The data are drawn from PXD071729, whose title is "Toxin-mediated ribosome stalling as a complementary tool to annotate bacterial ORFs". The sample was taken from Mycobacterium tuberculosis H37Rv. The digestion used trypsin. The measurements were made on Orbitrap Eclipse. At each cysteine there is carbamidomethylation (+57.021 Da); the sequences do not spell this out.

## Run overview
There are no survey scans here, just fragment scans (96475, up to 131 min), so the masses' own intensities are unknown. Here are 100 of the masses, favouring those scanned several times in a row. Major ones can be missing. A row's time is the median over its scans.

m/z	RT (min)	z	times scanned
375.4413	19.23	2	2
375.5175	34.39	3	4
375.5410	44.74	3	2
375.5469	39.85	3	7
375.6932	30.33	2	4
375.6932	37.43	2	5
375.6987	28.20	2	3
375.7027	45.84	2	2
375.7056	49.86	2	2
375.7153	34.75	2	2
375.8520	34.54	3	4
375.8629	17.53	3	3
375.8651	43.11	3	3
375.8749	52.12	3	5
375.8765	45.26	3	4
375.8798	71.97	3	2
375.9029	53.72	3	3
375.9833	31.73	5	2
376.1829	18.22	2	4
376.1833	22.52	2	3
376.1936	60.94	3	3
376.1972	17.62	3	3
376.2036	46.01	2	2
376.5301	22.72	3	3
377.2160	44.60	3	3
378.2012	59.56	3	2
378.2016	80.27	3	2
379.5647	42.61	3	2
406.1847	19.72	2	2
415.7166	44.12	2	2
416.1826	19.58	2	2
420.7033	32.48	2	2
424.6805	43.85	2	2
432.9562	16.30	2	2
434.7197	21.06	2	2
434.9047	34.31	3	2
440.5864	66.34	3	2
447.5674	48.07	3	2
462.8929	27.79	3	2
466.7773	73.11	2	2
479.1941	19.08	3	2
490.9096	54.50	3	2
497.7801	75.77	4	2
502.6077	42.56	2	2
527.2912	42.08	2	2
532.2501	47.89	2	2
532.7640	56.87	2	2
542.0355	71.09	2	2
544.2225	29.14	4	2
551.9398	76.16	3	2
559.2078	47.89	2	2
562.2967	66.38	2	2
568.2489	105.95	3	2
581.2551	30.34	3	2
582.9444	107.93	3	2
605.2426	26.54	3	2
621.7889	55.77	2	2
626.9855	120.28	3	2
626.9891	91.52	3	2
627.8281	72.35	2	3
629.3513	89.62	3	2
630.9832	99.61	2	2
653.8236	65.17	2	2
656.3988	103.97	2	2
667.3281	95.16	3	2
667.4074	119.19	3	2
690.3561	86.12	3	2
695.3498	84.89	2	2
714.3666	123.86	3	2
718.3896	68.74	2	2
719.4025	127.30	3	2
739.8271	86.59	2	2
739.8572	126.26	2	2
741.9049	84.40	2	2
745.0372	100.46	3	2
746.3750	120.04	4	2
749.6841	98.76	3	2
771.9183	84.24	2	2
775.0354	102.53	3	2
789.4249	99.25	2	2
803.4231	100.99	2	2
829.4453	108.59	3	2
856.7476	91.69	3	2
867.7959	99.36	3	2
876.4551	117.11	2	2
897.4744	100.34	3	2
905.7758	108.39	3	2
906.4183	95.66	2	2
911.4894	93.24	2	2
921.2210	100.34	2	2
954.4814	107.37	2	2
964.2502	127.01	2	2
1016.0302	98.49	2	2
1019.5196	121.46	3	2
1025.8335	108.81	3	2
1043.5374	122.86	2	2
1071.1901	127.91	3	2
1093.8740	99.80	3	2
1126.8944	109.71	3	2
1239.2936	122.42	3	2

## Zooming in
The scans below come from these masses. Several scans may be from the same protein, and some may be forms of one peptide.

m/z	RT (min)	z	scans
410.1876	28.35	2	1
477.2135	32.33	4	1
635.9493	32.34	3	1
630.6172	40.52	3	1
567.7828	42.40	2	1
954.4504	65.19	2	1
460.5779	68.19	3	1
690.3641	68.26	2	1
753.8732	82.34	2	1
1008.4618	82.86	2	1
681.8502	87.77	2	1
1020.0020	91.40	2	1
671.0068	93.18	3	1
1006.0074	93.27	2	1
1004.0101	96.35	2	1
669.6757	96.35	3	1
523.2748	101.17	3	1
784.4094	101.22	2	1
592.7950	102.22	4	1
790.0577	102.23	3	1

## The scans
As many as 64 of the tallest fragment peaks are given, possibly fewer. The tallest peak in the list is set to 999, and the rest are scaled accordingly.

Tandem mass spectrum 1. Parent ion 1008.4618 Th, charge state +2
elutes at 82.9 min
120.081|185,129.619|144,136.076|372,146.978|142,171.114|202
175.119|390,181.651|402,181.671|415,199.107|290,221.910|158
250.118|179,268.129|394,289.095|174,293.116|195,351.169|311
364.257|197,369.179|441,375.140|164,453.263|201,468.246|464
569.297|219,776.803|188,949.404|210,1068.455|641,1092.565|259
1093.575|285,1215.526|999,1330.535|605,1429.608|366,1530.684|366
Marked peaks: 120.081 [immonium F] | 171.114 [a2] | 175.119 [y1] | 199.107 [b2] | 268.129 [b3-H2O] | 289.095 [internal CQ] | 369.179 [b4-H2O] | 468.246 [b5-H2O] | 569.297 [b6-H2O] | 1068.455 [y9] | 1215.526 [y10] | 1330.535 [y11] | 1429.608 [y12] | 1530.684 [y13]
Assignment: TPSTVTVDFGSQFCQGER - 90%
Protein: Probable conserved membrane protein (Rv3482c, I6YG92)

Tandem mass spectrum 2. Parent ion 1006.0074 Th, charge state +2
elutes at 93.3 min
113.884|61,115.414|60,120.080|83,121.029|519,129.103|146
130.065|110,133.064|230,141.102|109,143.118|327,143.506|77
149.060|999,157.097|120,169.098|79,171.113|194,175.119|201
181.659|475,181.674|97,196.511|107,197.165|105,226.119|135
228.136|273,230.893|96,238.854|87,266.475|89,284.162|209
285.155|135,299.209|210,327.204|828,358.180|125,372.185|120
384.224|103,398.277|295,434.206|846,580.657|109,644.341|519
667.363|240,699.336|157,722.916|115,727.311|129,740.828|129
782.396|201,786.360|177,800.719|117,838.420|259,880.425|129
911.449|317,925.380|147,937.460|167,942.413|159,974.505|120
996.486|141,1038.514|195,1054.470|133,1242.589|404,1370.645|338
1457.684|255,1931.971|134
Marked peaks: 120.080 [immonium F] | 143.118 [a2] | 171.113 [b2] | 226.119 [internal PAG] | 285.155 [internal GVQ] | 299.209 [a4] | 327.204 [b4] | 372.185 [internal GVQS] | 384.224 [internal VGVQ] | 434.206 [y4] | 644.341 [y6] | 838.420 [y8] | 1038.514 [y10] | 1242.589 [y12] | 1370.645 [y14] | 1457.684 [y15]
Assignment: AVVGVQSGAGFAEGHPLPAGW[+3.9949] - 35% / none of these - 65%
Protein: GMP reductase (guaB1, P9WKI3), if the peptide is right

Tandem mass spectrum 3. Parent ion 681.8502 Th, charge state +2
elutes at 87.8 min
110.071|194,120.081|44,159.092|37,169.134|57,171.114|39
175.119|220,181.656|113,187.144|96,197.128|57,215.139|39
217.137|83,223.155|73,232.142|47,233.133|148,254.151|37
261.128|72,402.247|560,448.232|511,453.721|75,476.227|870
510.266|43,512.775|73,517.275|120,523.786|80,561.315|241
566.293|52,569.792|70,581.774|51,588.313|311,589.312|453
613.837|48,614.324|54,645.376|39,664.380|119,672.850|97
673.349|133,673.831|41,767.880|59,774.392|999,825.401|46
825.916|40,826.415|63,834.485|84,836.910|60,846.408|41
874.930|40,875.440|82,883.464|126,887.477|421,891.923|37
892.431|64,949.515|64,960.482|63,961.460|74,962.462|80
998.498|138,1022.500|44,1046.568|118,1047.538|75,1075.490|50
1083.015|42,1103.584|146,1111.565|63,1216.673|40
Marked peaks: 110.071 [immonium H] | 159.092 [immonium W] | 171.114 [internal LG] | 175.119 [y1] | 197.128 [a2] | 254.151 [a3] | 402.247 [y4] | 448.232 [a5] | 476.227 [b5] | 512.775 [y9++] | 517.275 [y5] | 561.315 [a6] | 569.792 [y11++] | 588.313 [y6] | 589.312 [b6] | 672.850 [precursor-H2O++] | 673.349 [precursor-H2O++ isotope] | 774.392 [y7] | 887.477 [y8] | 961.460 [b9] | 962.462 [b9 isotope] | 1075.490 [b11]
Assignment: [-17.0265]-QLGGHIWADGGIR - 99%
Protein: GMP reductase (guaB1, P9WKI3)

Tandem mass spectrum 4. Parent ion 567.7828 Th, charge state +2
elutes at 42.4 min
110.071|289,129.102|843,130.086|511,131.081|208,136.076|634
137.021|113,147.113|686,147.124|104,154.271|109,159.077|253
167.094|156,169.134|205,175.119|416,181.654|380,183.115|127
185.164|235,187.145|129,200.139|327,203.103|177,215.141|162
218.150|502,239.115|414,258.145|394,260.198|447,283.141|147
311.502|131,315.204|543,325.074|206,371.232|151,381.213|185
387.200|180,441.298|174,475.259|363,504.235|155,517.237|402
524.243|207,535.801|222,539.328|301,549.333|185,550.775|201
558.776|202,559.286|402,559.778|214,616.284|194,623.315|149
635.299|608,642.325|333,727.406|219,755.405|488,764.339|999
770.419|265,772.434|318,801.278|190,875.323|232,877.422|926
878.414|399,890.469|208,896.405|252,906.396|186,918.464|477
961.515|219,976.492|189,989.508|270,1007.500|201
Marked peaks: 131.081 [a2] | 159.077 [b2] | 175.119 [y1] | 258.145 [b3] | 371.232 [b4] | 387.200 [y4-NH3] | 475.259 [y5] | 558.776 [precursor-H2O++] | 635.299 [y6] | 764.339 [y7] | 877.422 [y8] | 976.492 [y9]
Assignment: SAVLECASAAR - 99%
Protein: GMP reductase (guaB1, P9WKI3)

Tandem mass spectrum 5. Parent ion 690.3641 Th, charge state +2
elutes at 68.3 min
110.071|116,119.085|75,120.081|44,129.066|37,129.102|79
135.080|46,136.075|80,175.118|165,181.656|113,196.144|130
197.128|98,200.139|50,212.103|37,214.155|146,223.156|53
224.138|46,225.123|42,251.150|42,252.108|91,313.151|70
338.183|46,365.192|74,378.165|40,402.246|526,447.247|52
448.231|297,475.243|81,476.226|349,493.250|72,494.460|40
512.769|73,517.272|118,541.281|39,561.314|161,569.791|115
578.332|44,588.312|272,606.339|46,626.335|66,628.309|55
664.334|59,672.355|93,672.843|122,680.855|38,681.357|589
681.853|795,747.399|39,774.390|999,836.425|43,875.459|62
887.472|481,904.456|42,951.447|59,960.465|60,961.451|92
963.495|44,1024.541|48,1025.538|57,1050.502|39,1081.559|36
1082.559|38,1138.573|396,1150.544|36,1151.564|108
Against scan 3, the neutral mass is about 17.03 Da heavier. Recurring here: scan 3's y1, y4, y5, y6, y7, y8, y9++ and y11++. Shifted by that mass: scan 3's b5 to 493.250, b6 to 606.339.
Marked peaks: 110.071 [immonium H] | 175.118 [y1] | 214.155 [a2] | 223.156 [internal HI-CO] | 224.138 [b2-H2O] | 225.123 [b2-NH3] | 251.150 [internal HI] | 252.108 [internal GGH] | 338.183 [b4-H2O] | 365.192 [internal LGGH] | 402.246 [y4] | 475.243 [b5-H2O] | 476.226 [b5-NH3] | 493.250 [b5] | 512.769 [y9++] | 517.272 [y5] | 541.281 [y10++] | 569.791 [y11++] | 588.312 [y6] | 606.339 [b6] | 626.335 [y12++] | 681.357 [precursor-H2O++] | 681.853 [precursor-NH3++] | 774.390 [y7] | 887.472 [y8] | 960.465 [b9-H2O] | 961.451 [b9-NH3] | 1024.541 [y9] | 1025.538 [y9 isotope] | 1081.559 [y10] | 1082.559 [y10 isotope] | 1138.573 [y11]
Assignment: QLGGHIWADGGIR - 99%
Protein: GMP reductase (guaB1, P9WKI3)

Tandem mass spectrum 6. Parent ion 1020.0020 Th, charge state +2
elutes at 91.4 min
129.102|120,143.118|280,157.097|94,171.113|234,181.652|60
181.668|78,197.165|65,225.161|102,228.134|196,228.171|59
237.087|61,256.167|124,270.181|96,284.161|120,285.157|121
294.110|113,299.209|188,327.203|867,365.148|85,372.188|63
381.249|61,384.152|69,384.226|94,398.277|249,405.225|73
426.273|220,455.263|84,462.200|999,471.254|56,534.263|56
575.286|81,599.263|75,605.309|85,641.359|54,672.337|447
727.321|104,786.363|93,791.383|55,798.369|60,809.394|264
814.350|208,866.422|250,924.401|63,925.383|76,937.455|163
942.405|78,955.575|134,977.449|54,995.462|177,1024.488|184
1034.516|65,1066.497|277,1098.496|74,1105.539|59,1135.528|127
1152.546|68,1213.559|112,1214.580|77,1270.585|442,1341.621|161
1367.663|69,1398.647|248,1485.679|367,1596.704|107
Marked peaks: 129.102 [internal VG-CO] | 143.118 [a2] | 157.097 [internal VG] | 171.113 [b2] | 228.134 [internal VQ] | 237.087 [y1] | 256.167 [internal VVG] | 270.181 [b3] | 285.157 [internal GVQ] | 294.110 [y2] | 299.209 [a4] | 327.203 [b4] | 365.148 [y3] | 372.188 [internal GVQS] | 384.226 [internal VGVQ] | 398.277 [a5] | 405.225 [internal GHPL] | 426.273 [b5] | 462.200 [y4] | 575.286 [y5] | 641.359 [b7] | 672.337 [y6] | 798.369 [y16-H2O++] | 809.394 [y7] | 866.422 [y8] | 977.449 [y9-H2O] | 995.462 [y9] | 1066.497 [y10] | 1213.559 [y11] | 1270.585 [y12] | 1341.621 [y13] | 1367.663 [b15] | 1398.647 [y14] | 1485.679 [y15] | 1596.704 [y16-NH3]
Assignment: AVVGVQSGAGFAEGHPLPAGW[+31.9898] - 90%
Protein: GMP reductase (guaB1, P9WKI3)

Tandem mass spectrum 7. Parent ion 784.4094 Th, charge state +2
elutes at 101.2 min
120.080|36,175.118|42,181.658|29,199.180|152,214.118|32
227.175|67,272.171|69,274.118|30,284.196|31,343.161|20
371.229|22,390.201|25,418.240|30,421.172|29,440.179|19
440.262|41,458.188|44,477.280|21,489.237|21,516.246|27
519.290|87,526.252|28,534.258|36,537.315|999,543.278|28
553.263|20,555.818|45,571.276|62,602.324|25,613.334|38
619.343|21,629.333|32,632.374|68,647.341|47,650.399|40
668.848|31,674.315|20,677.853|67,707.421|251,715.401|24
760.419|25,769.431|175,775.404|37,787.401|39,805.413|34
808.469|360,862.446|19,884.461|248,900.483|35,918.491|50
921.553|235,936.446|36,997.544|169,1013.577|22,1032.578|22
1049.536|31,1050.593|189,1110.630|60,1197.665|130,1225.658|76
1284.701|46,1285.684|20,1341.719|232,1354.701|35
Marked peaks: 175.118 [y1] | 214.118 [b3] | 343.161 [b4] | 418.240 [y4] | 440.179 [b5-H2O] | 458.188 [b5] | 519.290 [y5] | 543.278 [a6] | 553.263 [b6-H2O] | 555.818 [y10++] | 571.276 [b6] | 613.334 [y11++] | 632.374 [y6] | 668.848 [y12-H2O++] | 677.853 [y12++] | 769.431 [y7] | 775.404 [precursor-H2O++] | 884.461 [y8] | 936.446 [b9] | 997.544 [y9] | 1049.536 [b10] | 1110.630 [y10] | 1225.658 [y11] | 1354.701 [y12]
Assignment: GGVEDLIDHITSGVR - 99%
Protein: GMP reductase (guaB1, P9WKI3)
Probably co-isolated: LLGSFELTGIPPAPR [z=2] - 227.175 [b2] | 272.171 [y2] | 284.196 [b3] | 371.229 [b4] | 440.262 [y4] | 537.315 [y5] | 647.341 [b6] | 650.399 [y6] | 707.421 [y7] | 808.469 [y8] | 918.491 [b9] | 921.553 [y9] | 1050.593 [y10] | 1197.665 [y11] | 1284.701 [y12] | 1341.719 [y13]

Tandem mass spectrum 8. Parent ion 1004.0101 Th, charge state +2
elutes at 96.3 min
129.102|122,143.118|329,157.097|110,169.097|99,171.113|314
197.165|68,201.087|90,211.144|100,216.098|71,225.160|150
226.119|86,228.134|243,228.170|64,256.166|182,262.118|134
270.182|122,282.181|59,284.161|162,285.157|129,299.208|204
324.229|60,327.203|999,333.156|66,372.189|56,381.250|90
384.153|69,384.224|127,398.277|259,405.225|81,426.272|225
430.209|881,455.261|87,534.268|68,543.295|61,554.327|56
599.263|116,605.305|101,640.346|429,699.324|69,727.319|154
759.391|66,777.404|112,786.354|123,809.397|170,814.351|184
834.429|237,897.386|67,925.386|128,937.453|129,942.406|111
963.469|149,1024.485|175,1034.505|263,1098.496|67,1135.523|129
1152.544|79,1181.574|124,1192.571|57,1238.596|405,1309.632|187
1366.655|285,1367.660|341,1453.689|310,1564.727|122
Against scan 6, the neutral mass is about 31.98 Da lighter. Shared peaks include scan 6's b2, b3, b4, b5 and b15. Moved by the same mass: scan 6's y2 to 262.118, y3 to 333.156, y4 to 430.209, y5 to 543.295, y6 to 640.346.
Marked peaks: 129.102 [internal VG-CO] | 143.118 [a2] | 157.097 [internal VG] | 169.097 [internal PA] | 171.113 [b2] | 201.087 [internal AE] | 211.144 [internal PL] | 216.098 [internal QS] | 226.119 [internal PAG] | 228.134 [internal VQ] | 256.166 [internal VVG] | 262.118 [y2] | 270.182 [b3] | 282.181 [internal LPA] | 285.157 [internal GVQ] | 299.208 [a4] | 327.203 [b4] | 333.156 [y3] | 372.189 [internal GVQS] | 384.224 [internal VGVQ] | 398.277 [a5] | 405.225 [internal GHPL] | 426.272 [b5] | 430.209 [y4] | 543.295 [y5] | 554.327 [b6] | 640.346 [y6] | 777.404 [y7] | 834.429 [y8] | 963.469 [y9] | 1034.505 [y10] | 1181.574 [y11] | 1238.596 [y12] | 1309.632 [y13] | 1366.655 [y14] | 1367.660 [b15] | 1453.689 [y15] | 1564.727 [y16-NH3]
Assignment: AVVGVQSGAGFAEGHPLPAGW - 99%
Protein: GMP reductase (guaB1, P9WKI3)

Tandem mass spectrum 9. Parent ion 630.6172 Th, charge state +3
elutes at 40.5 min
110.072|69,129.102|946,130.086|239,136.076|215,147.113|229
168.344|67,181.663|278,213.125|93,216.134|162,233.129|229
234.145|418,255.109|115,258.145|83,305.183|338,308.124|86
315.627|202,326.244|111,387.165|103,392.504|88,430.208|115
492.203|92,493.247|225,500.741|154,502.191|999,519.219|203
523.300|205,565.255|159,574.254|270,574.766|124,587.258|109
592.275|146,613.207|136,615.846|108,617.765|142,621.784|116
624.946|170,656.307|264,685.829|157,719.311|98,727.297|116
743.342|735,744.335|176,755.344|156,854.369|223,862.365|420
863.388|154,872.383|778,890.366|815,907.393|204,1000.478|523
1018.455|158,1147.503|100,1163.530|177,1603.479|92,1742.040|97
Marked peaks: 129.102 [y1-H2O] | 130.086 [y1-NH3] | 136.076 [immonium Y] | 147.113 [y1] | 216.134 [y2-H2O] | 234.145 [y2] | 255.109 [b2-NH3] | 258.145 [internal KE] | 305.183 [y3] | 308.124 [internal SYG] | 315.627 [b5++] | 387.165 [b3] | 493.247 [y5] | 500.741 [y9++] | 502.191 [b4] | 565.255 [b9-H2O++] | 574.254 [b9++] | 592.275 [y15+++] | 617.765 [b10++] | 624.946 [precursor-NH3+++] | 656.307 [y6] | 685.829 [y12-H2O++] | 727.297 [b6] | 743.342 [y7] | 854.369 [y8-H2O] | 862.365 [a7] | 872.383 [y8] | 890.366 [b7] | 1000.478 [y9] | 1018.455 [b8] | 1147.503 [b9] | 1163.530 [y10]
Assignment: DRDDQPYKESYGMASK - 99%
Protein: GMP reductase (guaB1, P9WKI3)

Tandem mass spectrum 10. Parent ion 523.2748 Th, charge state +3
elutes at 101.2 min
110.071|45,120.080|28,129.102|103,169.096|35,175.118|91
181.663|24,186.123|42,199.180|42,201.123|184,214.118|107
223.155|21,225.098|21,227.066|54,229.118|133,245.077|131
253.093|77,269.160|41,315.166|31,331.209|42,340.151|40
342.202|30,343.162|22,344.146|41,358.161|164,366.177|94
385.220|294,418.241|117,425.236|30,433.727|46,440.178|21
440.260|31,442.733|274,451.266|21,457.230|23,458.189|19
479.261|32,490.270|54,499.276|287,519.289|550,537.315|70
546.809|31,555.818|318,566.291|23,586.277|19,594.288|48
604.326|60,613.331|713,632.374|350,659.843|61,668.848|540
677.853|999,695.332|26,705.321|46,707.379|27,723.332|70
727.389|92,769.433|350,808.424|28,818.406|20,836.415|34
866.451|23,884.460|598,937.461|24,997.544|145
The same neutral mass as scan 7, in a different charge state and at about the same time. Recurring here: that scan's y5, y6, y7, y8, y9, y10++, y11++ and y12++.
Marked peaks: 110.071 [immonium H] | 175.118 [y1] | 186.123 [a3] | 201.123 [internal VE-CO] | 214.118 [b3] | 225.098 [internal DH-CO] | 227.066 [internal ED-H2O] | 229.118 [internal VE] | 245.077 [internal ED] | 253.093 [internal DH] | 315.166 [a4] | 331.209 [y3] | 340.151 [internal EDL-H2O] | 342.202 [internal DLI] | 343.162 [b4] | 344.146 [internal VED] | 358.161 [internal EDL] | 366.177 [internal IDH] | 385.220 [y7++] | 418.241 [y4] | 433.727 [y8-H2O++] | 440.178 [b5-H2O] | 442.733 [y8++] | 457.230 [internal VEDL] | 458.189 [b5] | 479.261 [internal LIDH] | 490.270 [y9-H2O++] | 499.276 [y9++] | 519.289 [y5] | 546.809 [y10-H2O++] | 555.818 [y10++] | 604.326 [y11-H2O++] | 613.331 [y11++] | 632.374 [y6] | 668.848 [y12-H2O++] | 677.853 [y12++] | 727.389 [y13++] | 769.433 [y7] | 866.451 [y8-H2O] | 884.460 [y8] | 997.544 [y9]
Assignment: GGVEDLIDHITSGVR - 99%
Protein: GMP reductase (guaB1, P9WKI3)

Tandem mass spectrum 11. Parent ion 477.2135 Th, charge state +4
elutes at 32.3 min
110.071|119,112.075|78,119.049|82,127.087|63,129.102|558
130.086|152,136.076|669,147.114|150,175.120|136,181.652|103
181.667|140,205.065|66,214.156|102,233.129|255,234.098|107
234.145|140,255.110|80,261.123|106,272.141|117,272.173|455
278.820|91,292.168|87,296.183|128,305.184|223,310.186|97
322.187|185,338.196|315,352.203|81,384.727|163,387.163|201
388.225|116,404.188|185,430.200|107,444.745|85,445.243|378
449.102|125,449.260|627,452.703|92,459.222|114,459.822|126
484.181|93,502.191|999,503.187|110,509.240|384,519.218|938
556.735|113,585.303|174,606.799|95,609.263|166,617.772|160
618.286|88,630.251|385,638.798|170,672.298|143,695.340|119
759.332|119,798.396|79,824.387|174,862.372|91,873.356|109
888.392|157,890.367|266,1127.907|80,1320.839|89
Compared with scan 9, the neutral mass is about 16.00 Da heavier. The peaks in common include scan 9's b3, b4, b7, b10++, y1, y2 and y3. Moved by the same mass: that scan's y5 to 509.240, y6 to 672.298, y7 to 759.332.
Marked peaks: 129.102 [y1-H2O] | 130.086 [y1-NH3] | 136.076 [immonium Y] | 147.114 [y1] | 234.145 [y2] | 255.110 [b2-NH3] | 305.184 [y3] | 387.163 [b3] | 445.243 [y5-CH4SO] | 484.181 [b4-H2O] | 502.191 [b4] | 509.240 [y5] | 606.799 [y11-CH4SO++] | 609.263 [b10-NH3++] | 617.772 [b10++] | 630.251 [b5] | 638.798 [y11++] | 672.298 [y6] | 695.340 [y7-CH4SO] | 759.332 [y7] | 824.387 [y8-CH4SO] | 862.372 [a7] | 890.367 [b7]
Assignment: DRDDQPYKESYGM[+15.9949]ASK - 99%
Protein: GMP reductase (guaB1, P9WKI3)

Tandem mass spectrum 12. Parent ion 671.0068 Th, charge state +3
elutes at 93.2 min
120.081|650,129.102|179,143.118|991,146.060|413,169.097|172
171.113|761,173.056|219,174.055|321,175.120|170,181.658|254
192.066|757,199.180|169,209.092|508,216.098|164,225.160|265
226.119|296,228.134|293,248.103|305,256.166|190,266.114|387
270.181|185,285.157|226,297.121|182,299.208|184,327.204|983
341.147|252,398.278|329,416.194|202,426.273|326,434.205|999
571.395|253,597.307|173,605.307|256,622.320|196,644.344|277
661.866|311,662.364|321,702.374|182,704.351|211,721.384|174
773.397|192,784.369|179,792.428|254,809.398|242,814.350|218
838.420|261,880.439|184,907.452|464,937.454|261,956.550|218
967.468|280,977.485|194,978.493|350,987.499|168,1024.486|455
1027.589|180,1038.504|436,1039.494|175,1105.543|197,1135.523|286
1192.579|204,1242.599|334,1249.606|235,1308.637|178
Compared with scan 8, this peptide measures about 3.99 Da heavier. Recurring here: scan 8's b2, b3, b4 and b5. Shifted by that mass: scan 8's y2 to 266.114, y4 to 434.205, y6 to 644.344, y8 to 838.420, y9 to 967.468.
Marked peaks: 120.081 [immonium F] | 143.118 [a2] | 171.113 [b2] | 209.092 [y1] | 216.098 [internal SGA] | 226.119 [internal PAG] | 248.103 [y2-H2O] | 256.166 [internal VVG] | 266.114 [y2] | 270.181 [b3] | 285.157 [internal GVQ] | 299.208 [a4] | 327.204 [b4] | 398.278 [a5] | 416.194 [y4-H2O] | 426.273 [b5] | 434.205 [y4] | 644.344 [y6] | 784.369 [y16-H2O++] | 838.420 [y8] | 967.468 [y9] | 1038.504 [y10] | 1242.599 [y12]
Assignment: AVVGVQSGAGFAEGHPLPAGW[+3.9949] - 90%
Protein: GMP reductase (guaB1, P9WKI3)

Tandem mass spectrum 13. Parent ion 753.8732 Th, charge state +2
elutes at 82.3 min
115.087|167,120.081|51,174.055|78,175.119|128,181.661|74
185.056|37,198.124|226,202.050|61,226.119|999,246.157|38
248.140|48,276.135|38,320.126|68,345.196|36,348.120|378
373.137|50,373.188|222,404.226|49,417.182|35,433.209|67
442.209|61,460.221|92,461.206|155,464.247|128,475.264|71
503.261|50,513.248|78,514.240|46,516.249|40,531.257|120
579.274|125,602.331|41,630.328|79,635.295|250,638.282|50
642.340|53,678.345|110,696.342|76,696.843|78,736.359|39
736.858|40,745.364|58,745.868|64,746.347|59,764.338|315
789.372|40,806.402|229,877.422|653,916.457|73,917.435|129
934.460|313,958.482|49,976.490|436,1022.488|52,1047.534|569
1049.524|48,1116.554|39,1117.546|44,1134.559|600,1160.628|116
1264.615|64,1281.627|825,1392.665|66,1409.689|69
Compared with scan 4, this peptide measures about 372.18 Da heavier. The peaks in common include that scan's y1, y5, y6, y7, y8 and y9. Shifted by that mass: scan 4's b2 to 531.257 (b5 here), b3 to 630.328 (b6 here).
Marked peaks: 120.081 [immonium F] | 175.119 [y1] | 198.124 [a2] | 226.119 [b2] | 246.157 [y2] | 248.140 [internal QF-CO] | 276.135 [internal QF] | 345.196 [a3] | 373.188 [b3] | 404.226 [y4] | 442.209 [b4-H2O] | 460.221 [b4] | 475.264 [y5] | 503.261 [a5] | 513.248 [b5-H2O] | 531.257 [b5] | 602.331 [a6] | 630.328 [b6] | 635.295 [y6] | 696.342 [y13-H2O++] | 696.843 [y13-H2O++ isotope] | 745.364 [precursor-NH3++] | 745.868 [precursor-NH3++ isotope] | 764.338 [y7] | 877.422 [y8] | 958.482 [y9-H2O] | 976.490 [y9] | 1047.534 [y10] | 1116.554 [y11-H2O] | 1134.559 [y11] | 1281.627 [y12] | 1392.665 [y13-NH3] | 1409.689 [y13]
Assignment: PQFSAVLECASAAR - 99%
Protein: GMP reductase (guaB1, P9WKI3)

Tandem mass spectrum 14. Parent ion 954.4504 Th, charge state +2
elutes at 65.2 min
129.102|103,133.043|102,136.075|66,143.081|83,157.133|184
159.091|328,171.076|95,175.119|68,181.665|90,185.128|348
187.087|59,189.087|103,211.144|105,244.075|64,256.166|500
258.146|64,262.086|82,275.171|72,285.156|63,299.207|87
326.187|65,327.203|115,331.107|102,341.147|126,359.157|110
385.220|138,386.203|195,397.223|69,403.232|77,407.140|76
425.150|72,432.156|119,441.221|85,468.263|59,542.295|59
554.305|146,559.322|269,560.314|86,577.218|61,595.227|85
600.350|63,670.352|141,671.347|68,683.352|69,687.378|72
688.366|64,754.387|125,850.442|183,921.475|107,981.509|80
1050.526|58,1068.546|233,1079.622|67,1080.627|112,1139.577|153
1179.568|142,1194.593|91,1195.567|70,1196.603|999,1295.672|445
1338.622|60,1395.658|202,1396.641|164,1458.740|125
Marked peaks: 133.043 [immonium C(cam)] | 136.075 [immonium Y] | 171.076 [b2-H2O] | 175.119 [y1] | 189.087 [b2] | 244.075 [internal TC-H2O] | 262.086 [internal TC] | 331.107 [b3-H2O] | 386.203 [internal ASNL] | 407.140 [internal CTY-H2O] | 425.150 [internal CTY] | 432.156 [b4-H2O] | 441.221 [y3] | 554.305 [y4] | 595.227 [b5-H2O] | 683.352 [y5] | 754.387 [y6] | 850.442 [y7-NH3] | 981.509 [y8] | 1050.526 [y9-H2O] | 1068.546 [y9] | 1139.577 [y10] | 1179.568 [y11-NH3] | 1196.603 [y11] | 1295.672 [y12] | 1458.740 [y13]
Assignment: STCTYVGASNLAELHER - 99%
Protein: GMP reductase (guaB1, P9WKI3)
Probably co-isolated: LAAAWGGSGSEAYQGVQQK [z=2] - 185.128 [b2] | 256.166 [b3] | 275.171 [y2] | 327.203 [b4] | 403.232 [y3] | 559.322 [y5] | 687.378 [y6] | 921.475 [y8] | 1338.622 [y13] | 1395.658 [y14]

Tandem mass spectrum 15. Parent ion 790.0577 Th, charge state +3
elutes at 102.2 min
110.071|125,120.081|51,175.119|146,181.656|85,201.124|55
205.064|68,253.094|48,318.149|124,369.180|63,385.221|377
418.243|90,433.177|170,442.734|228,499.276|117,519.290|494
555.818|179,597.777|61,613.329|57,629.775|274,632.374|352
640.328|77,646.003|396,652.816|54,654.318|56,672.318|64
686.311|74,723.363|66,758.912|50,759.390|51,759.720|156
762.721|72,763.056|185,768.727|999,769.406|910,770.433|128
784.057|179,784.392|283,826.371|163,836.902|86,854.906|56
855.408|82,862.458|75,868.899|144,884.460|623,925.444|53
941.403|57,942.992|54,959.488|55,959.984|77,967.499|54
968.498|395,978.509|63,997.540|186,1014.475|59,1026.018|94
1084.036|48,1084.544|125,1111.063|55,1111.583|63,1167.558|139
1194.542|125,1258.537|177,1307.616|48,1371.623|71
Compared with scan 7, the neutral mass is about 800.35 Da heavier. Shared peaks include scan 7's y1, y4, y5, y6, y8, y9, y10++ and y11++. Shifted by that mass: scan 7's b3 to 1014.475 (b10 here), b5 to 1258.537 (b12 here), b6 to 1371.623 (b13 here).
Marked peaks: 110.071 [immonium H] | 175.119 [y1] | 205.064 [b2] | 253.094 [internal DH] | 318.149 [b3] | 369.180 [b4-CH4SO] | 385.221 [y7++] | 418.243 [y4] | 433.177 [b4] | 442.734 [y8++] | 499.276 [y9++] | 519.290 [y5] | 555.818 [y10++] | 613.329 [y11++] | 629.775 [b12++] | 632.374 [y6] | 686.311 [b13++] | 768.727 [precursor-CH4SO+++] | 784.057 [precursor-H2O+++] | 784.392 [precursor-H2O+++ isotope] | 862.458 [y16++] | 868.899 [b16++] | 884.460 [y8] | 925.444 [b17++] | 959.488 [y18-H2O++] | 959.984 [y18-NH3++] | 968.498 [y18++] | 997.540 [y9] | 1014.475 [b10] | 1026.018 [y19++] | 1111.063 [y21++] | 1194.542 [b12-CH4SO] | 1258.537 [b12] | 1371.623 [b13]
Assignment: M[+15.9949]GLDPDRGGVEDLIDHITSGVR - 99%
Protein: GMP reductase (guaB1, P9WKI3)

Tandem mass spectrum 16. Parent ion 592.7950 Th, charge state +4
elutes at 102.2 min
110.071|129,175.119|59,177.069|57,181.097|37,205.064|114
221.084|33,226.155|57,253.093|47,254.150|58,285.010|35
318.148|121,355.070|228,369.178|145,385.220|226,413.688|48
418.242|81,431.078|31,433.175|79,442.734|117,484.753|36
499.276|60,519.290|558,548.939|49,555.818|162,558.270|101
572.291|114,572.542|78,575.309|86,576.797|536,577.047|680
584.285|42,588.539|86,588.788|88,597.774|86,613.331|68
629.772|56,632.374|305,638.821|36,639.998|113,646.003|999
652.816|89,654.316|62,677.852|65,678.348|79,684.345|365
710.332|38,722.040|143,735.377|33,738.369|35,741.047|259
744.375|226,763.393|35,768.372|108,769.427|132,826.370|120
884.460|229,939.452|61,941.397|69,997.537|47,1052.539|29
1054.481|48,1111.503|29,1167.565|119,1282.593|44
The same neutral mass as scan 15, at another charge and at about the same time. Shared peaks include that scan's y6, y7++, y8, y8++, y9, y9++, y10++ and y11++.
Marked peaks: 110.071 [immonium H] | 175.119 [y1] | 177.069 [a2] | 205.064 [b2] | 253.093 [internal DH] | 254.150 [b3-CH4SO] | 318.148 [b3] | 369.178 [b4-CH4SO] | 385.220 [y7++] | 418.242 [y4] | 433.175 [b4] | 442.734 [y8++] | 499.276 [y9++] | 519.290 [y5] | 555.818 [y10++] | 575.309 [y16+++] | 576.797 [precursor-CH4SO++++] | 577.047 [precursor-CH4SO++++ isotope] | 588.539 [precursor-NH3++++] | 588.788 [precursor-NH3++++ isotope] | 613.331 [y11++] | 629.772 [b12++] | 632.374 [y6] | 646.003 [y18+++] | 677.852 [y12++] | 678.348 [y12++ isotope] | 684.345 [y19+++] | 722.040 [y20+++] | 741.047 [y21+++] | 769.427 [y7] | 884.460 [y8] | 997.537 [y9]
Assignment: M[+15.9949]GLDPDRGGVEDLIDHITSGVR - 99%
Protein: GMP reductase (guaB1, P9WKI3)

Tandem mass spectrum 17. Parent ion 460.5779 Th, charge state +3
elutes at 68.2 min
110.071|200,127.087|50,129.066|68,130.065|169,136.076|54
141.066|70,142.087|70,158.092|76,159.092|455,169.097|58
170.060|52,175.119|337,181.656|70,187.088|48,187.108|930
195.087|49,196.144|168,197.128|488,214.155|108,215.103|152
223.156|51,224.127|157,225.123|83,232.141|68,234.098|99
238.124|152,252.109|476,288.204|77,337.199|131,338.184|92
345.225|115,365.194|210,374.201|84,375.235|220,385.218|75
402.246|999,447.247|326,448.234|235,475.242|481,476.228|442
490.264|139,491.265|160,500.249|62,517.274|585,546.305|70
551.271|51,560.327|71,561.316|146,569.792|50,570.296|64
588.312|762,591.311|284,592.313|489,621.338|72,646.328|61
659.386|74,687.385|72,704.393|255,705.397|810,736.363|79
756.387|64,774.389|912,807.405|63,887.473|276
Same neutral mass as scan 5, at another charge and at about the same time. The peaks in common include that scan's y1, y4, y5, y6, y7, y8 and y11++.
Marked peaks: 110.071 [immonium H] | 158.092 [y1-NH3] | 159.092 [immonium W] | 175.119 [y1] | 195.087 [internal GH] | 214.155 [a2] | 225.123 [b2-NH3] | 238.124 [b5-H2O++] | 252.109 [internal GGH] | 288.204 [y2] | 338.184 [b4-H2O] | 345.225 [y3] | 365.194 [internal LGGH] | 385.218 [y4-NH3] | 402.246 [y4] | 475.242 [b5-H2O] | 476.228 [b5-NH3] | 500.249 [y5-NH3] | 517.274 [y5] | 569.792 [y11++] | 570.296 [y6-H2O] | 588.312 [y6] | 756.387 [y7-H2O] | 774.389 [y7] | 887.473 [y8]
Assignment: QLGGHIWADGGIR - 99%
Protein: GMP reductase (guaB1, P9WKI3)
Probably co-isolated: DVLTDLSR [z=2] - 215.103 [b2] | 375.235 [y3] | 490.264 [y4] | 591.311 [y5] | 704.393 [y6]

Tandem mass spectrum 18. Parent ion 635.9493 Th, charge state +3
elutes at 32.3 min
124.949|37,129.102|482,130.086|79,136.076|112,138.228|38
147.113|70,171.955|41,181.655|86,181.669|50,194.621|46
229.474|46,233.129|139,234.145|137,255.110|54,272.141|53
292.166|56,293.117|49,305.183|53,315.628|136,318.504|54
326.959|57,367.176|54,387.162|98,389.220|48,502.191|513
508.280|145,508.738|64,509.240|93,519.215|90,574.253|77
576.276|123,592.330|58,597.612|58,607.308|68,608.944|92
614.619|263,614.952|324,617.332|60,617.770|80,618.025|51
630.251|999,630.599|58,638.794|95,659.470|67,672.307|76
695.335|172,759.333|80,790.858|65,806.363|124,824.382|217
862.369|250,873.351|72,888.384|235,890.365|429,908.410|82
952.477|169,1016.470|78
Same neutral mass as scan 11, at another charge and at about the same time. The peaks in common include scan 11's b10++, y1, y2, y3, y5, y6, y7 and y11++.
Marked peaks: 129.102 [y1-H2O] | 130.086 [y1-NH3] | 136.076 [immonium Y] | 147.113 [y1] | 234.145 [y2] | 255.110 [b2-NH3] | 292.166 [internal YK] | 305.183 [y3] | 315.628 [b5++] | 387.162 [b3] | 389.220 [internal PYK] | 502.191 [b4] | 508.738 [y9++] | 509.240 [y5] | 574.253 [b9++] | 614.619 [precursor-CH4SO+++] | 614.952 [precursor-CH4SO+++ isotope] | 617.770 [b10++] | 630.251 [b5] | 638.794 [y11++] | 672.307 [y6] | 695.335 [y7-CH4SO] | 759.333 [y7] | 824.382 [y8-CH4SO] | 862.369 [a7] | 873.351 [b7-NH3] | 888.384 [y8] | 890.365 [b7] | 952.477 [y9-CH4SO] | 1016.470 [y9]
Assignment: DRDDQPYKESYGM[+15.9949]ASK - 99%
Protein: GMP reductase (guaB1, P9WKI3)

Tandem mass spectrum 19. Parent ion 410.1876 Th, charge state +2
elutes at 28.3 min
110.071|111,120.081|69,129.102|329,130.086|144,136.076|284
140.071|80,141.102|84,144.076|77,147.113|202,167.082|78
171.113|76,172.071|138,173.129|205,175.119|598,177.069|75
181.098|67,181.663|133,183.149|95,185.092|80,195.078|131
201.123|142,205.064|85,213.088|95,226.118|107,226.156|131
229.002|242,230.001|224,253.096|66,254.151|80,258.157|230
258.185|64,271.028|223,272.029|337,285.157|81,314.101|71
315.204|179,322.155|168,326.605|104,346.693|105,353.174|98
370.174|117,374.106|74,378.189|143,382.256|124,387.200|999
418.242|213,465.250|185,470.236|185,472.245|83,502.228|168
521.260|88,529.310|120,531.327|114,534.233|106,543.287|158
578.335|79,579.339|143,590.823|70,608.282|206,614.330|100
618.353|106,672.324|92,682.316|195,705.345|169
Marked peaks: 175.119 [y1] | 177.069 [a2] | 205.064 [b2] | 254.151 [b3-CH4SO] | 370.174 [y3-NH3] | 378.189 [precursor-CH4SO++] | 387.200 [y3] | 502.228 [y4] | 672.324 [y6]
Assignment: M[+15.9949]GLDPDR - 98%
Protein: GMP reductase (guaB1, P9WKI3)

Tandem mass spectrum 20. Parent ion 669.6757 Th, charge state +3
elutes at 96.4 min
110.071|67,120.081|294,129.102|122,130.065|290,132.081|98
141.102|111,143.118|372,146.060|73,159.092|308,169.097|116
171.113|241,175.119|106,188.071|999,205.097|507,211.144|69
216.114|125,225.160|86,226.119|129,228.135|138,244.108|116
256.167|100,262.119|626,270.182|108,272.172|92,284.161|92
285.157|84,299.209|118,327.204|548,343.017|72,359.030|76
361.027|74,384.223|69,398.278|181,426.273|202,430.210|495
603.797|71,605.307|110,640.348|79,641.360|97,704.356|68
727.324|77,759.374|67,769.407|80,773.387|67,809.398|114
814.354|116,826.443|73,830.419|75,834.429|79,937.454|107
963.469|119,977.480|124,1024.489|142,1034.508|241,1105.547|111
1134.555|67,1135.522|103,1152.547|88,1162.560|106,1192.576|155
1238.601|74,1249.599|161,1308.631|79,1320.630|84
Same neutral mass as scan 8, at another charge and at about the same time. The peaks in common include scan 8's b5, y2, y4, y6, y8, y9, y10 and y12.
Marked peaks: 110.071 [immonium H] | 120.081 [immonium F] | 141.102 [internal PA-CO] | 143.118 [a2] | 159.092 [immonium W] | 169.097 [internal PA] | 171.113 [b2] | 205.097 [y1] | 211.144 [internal PL] | 226.119 [internal PAG] | 228.135 [internal VQ] | 244.108 [y2-H2O] | 256.167 [internal VVG] | 262.119 [y2] | 270.182 [b3] | 285.157 [internal GVQ] | 299.209 [a4] | 327.204 [b4] | 384.223 [internal VGVQ] | 398.278 [a5] | 426.273 [b5] | 430.210 [y4] | 640.348 [y6] | 641.360 [b7] | 826.443 [b10] | 834.429 [y8] | 963.469 [y9] | 1034.508 [y10] | 1238.601 [y12]
Assignment: AVVGVQSGAGFAEGHPLPAGW - 99%
Protein: GMP reductase (guaB1, P9WKI3)

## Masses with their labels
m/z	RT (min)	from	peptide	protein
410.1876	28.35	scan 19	M[+15.9949]GLDPDR	guaB1
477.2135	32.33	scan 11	DRDDQPYKESYGM[+15.9949]ASK	guaB1
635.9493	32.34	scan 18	DRDDQPYKESYGM[+15.9949]ASK	guaB1
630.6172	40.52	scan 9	DRDDQPYKESYGMASK	guaB1
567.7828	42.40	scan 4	SAVLECASAAR	guaB1
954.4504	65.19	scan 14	STCTYVGASNLAELHER	guaB1
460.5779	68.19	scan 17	QLGGHIWADGGIR	guaB1
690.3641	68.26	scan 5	QLGGHIWADGGIR	guaB1
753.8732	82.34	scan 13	PQFSAVLECASAAR	guaB1
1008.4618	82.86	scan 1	TPSTVTVDFGSQFCQGER	Probable conserved membrane protein (I6YG92)
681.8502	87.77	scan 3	[-17.0265]-QLGGHIWADGGIR	guaB1
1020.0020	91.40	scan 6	AVVGVQSGAGFAEGHPLPAGW[+31.9898]	guaB1
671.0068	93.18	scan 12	AVVGVQSGAGFAEGHPLPAGW[+3.9949]	guaB1
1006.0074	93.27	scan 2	AVVGVQSGAGFAEGHPLPAGW[+3.9949] (only a guess)	guaB1, if the peptide is right
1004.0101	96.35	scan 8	AVVGVQSGAGFAEGHPLPAGW	guaB1
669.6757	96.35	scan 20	AVVGVQSGAGFAEGHPLPAGW	guaB1
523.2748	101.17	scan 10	GGVEDLIDHITSGVR	guaB1
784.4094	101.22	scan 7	GGVEDLIDHITSGVR	guaB1
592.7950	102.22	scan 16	M[+15.9949]GLDPDRGGVEDLIDHITSGVR	guaB1
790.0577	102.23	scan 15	M[+15.9949]GLDPDRGGVEDLIDHITSGVR	guaB1

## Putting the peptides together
- Scans 3, 4, 5, 6, 7, 8, 9, 10, 11, 12, 13, 14, 15, 16, 17, 18, 19 and 20: 9 peptides of GMP reductase (guaB1, P9WKI3). These scans cover residues 314-340, 375-390 and 420-479 of its 479 residues. Scan 2 may belong here too.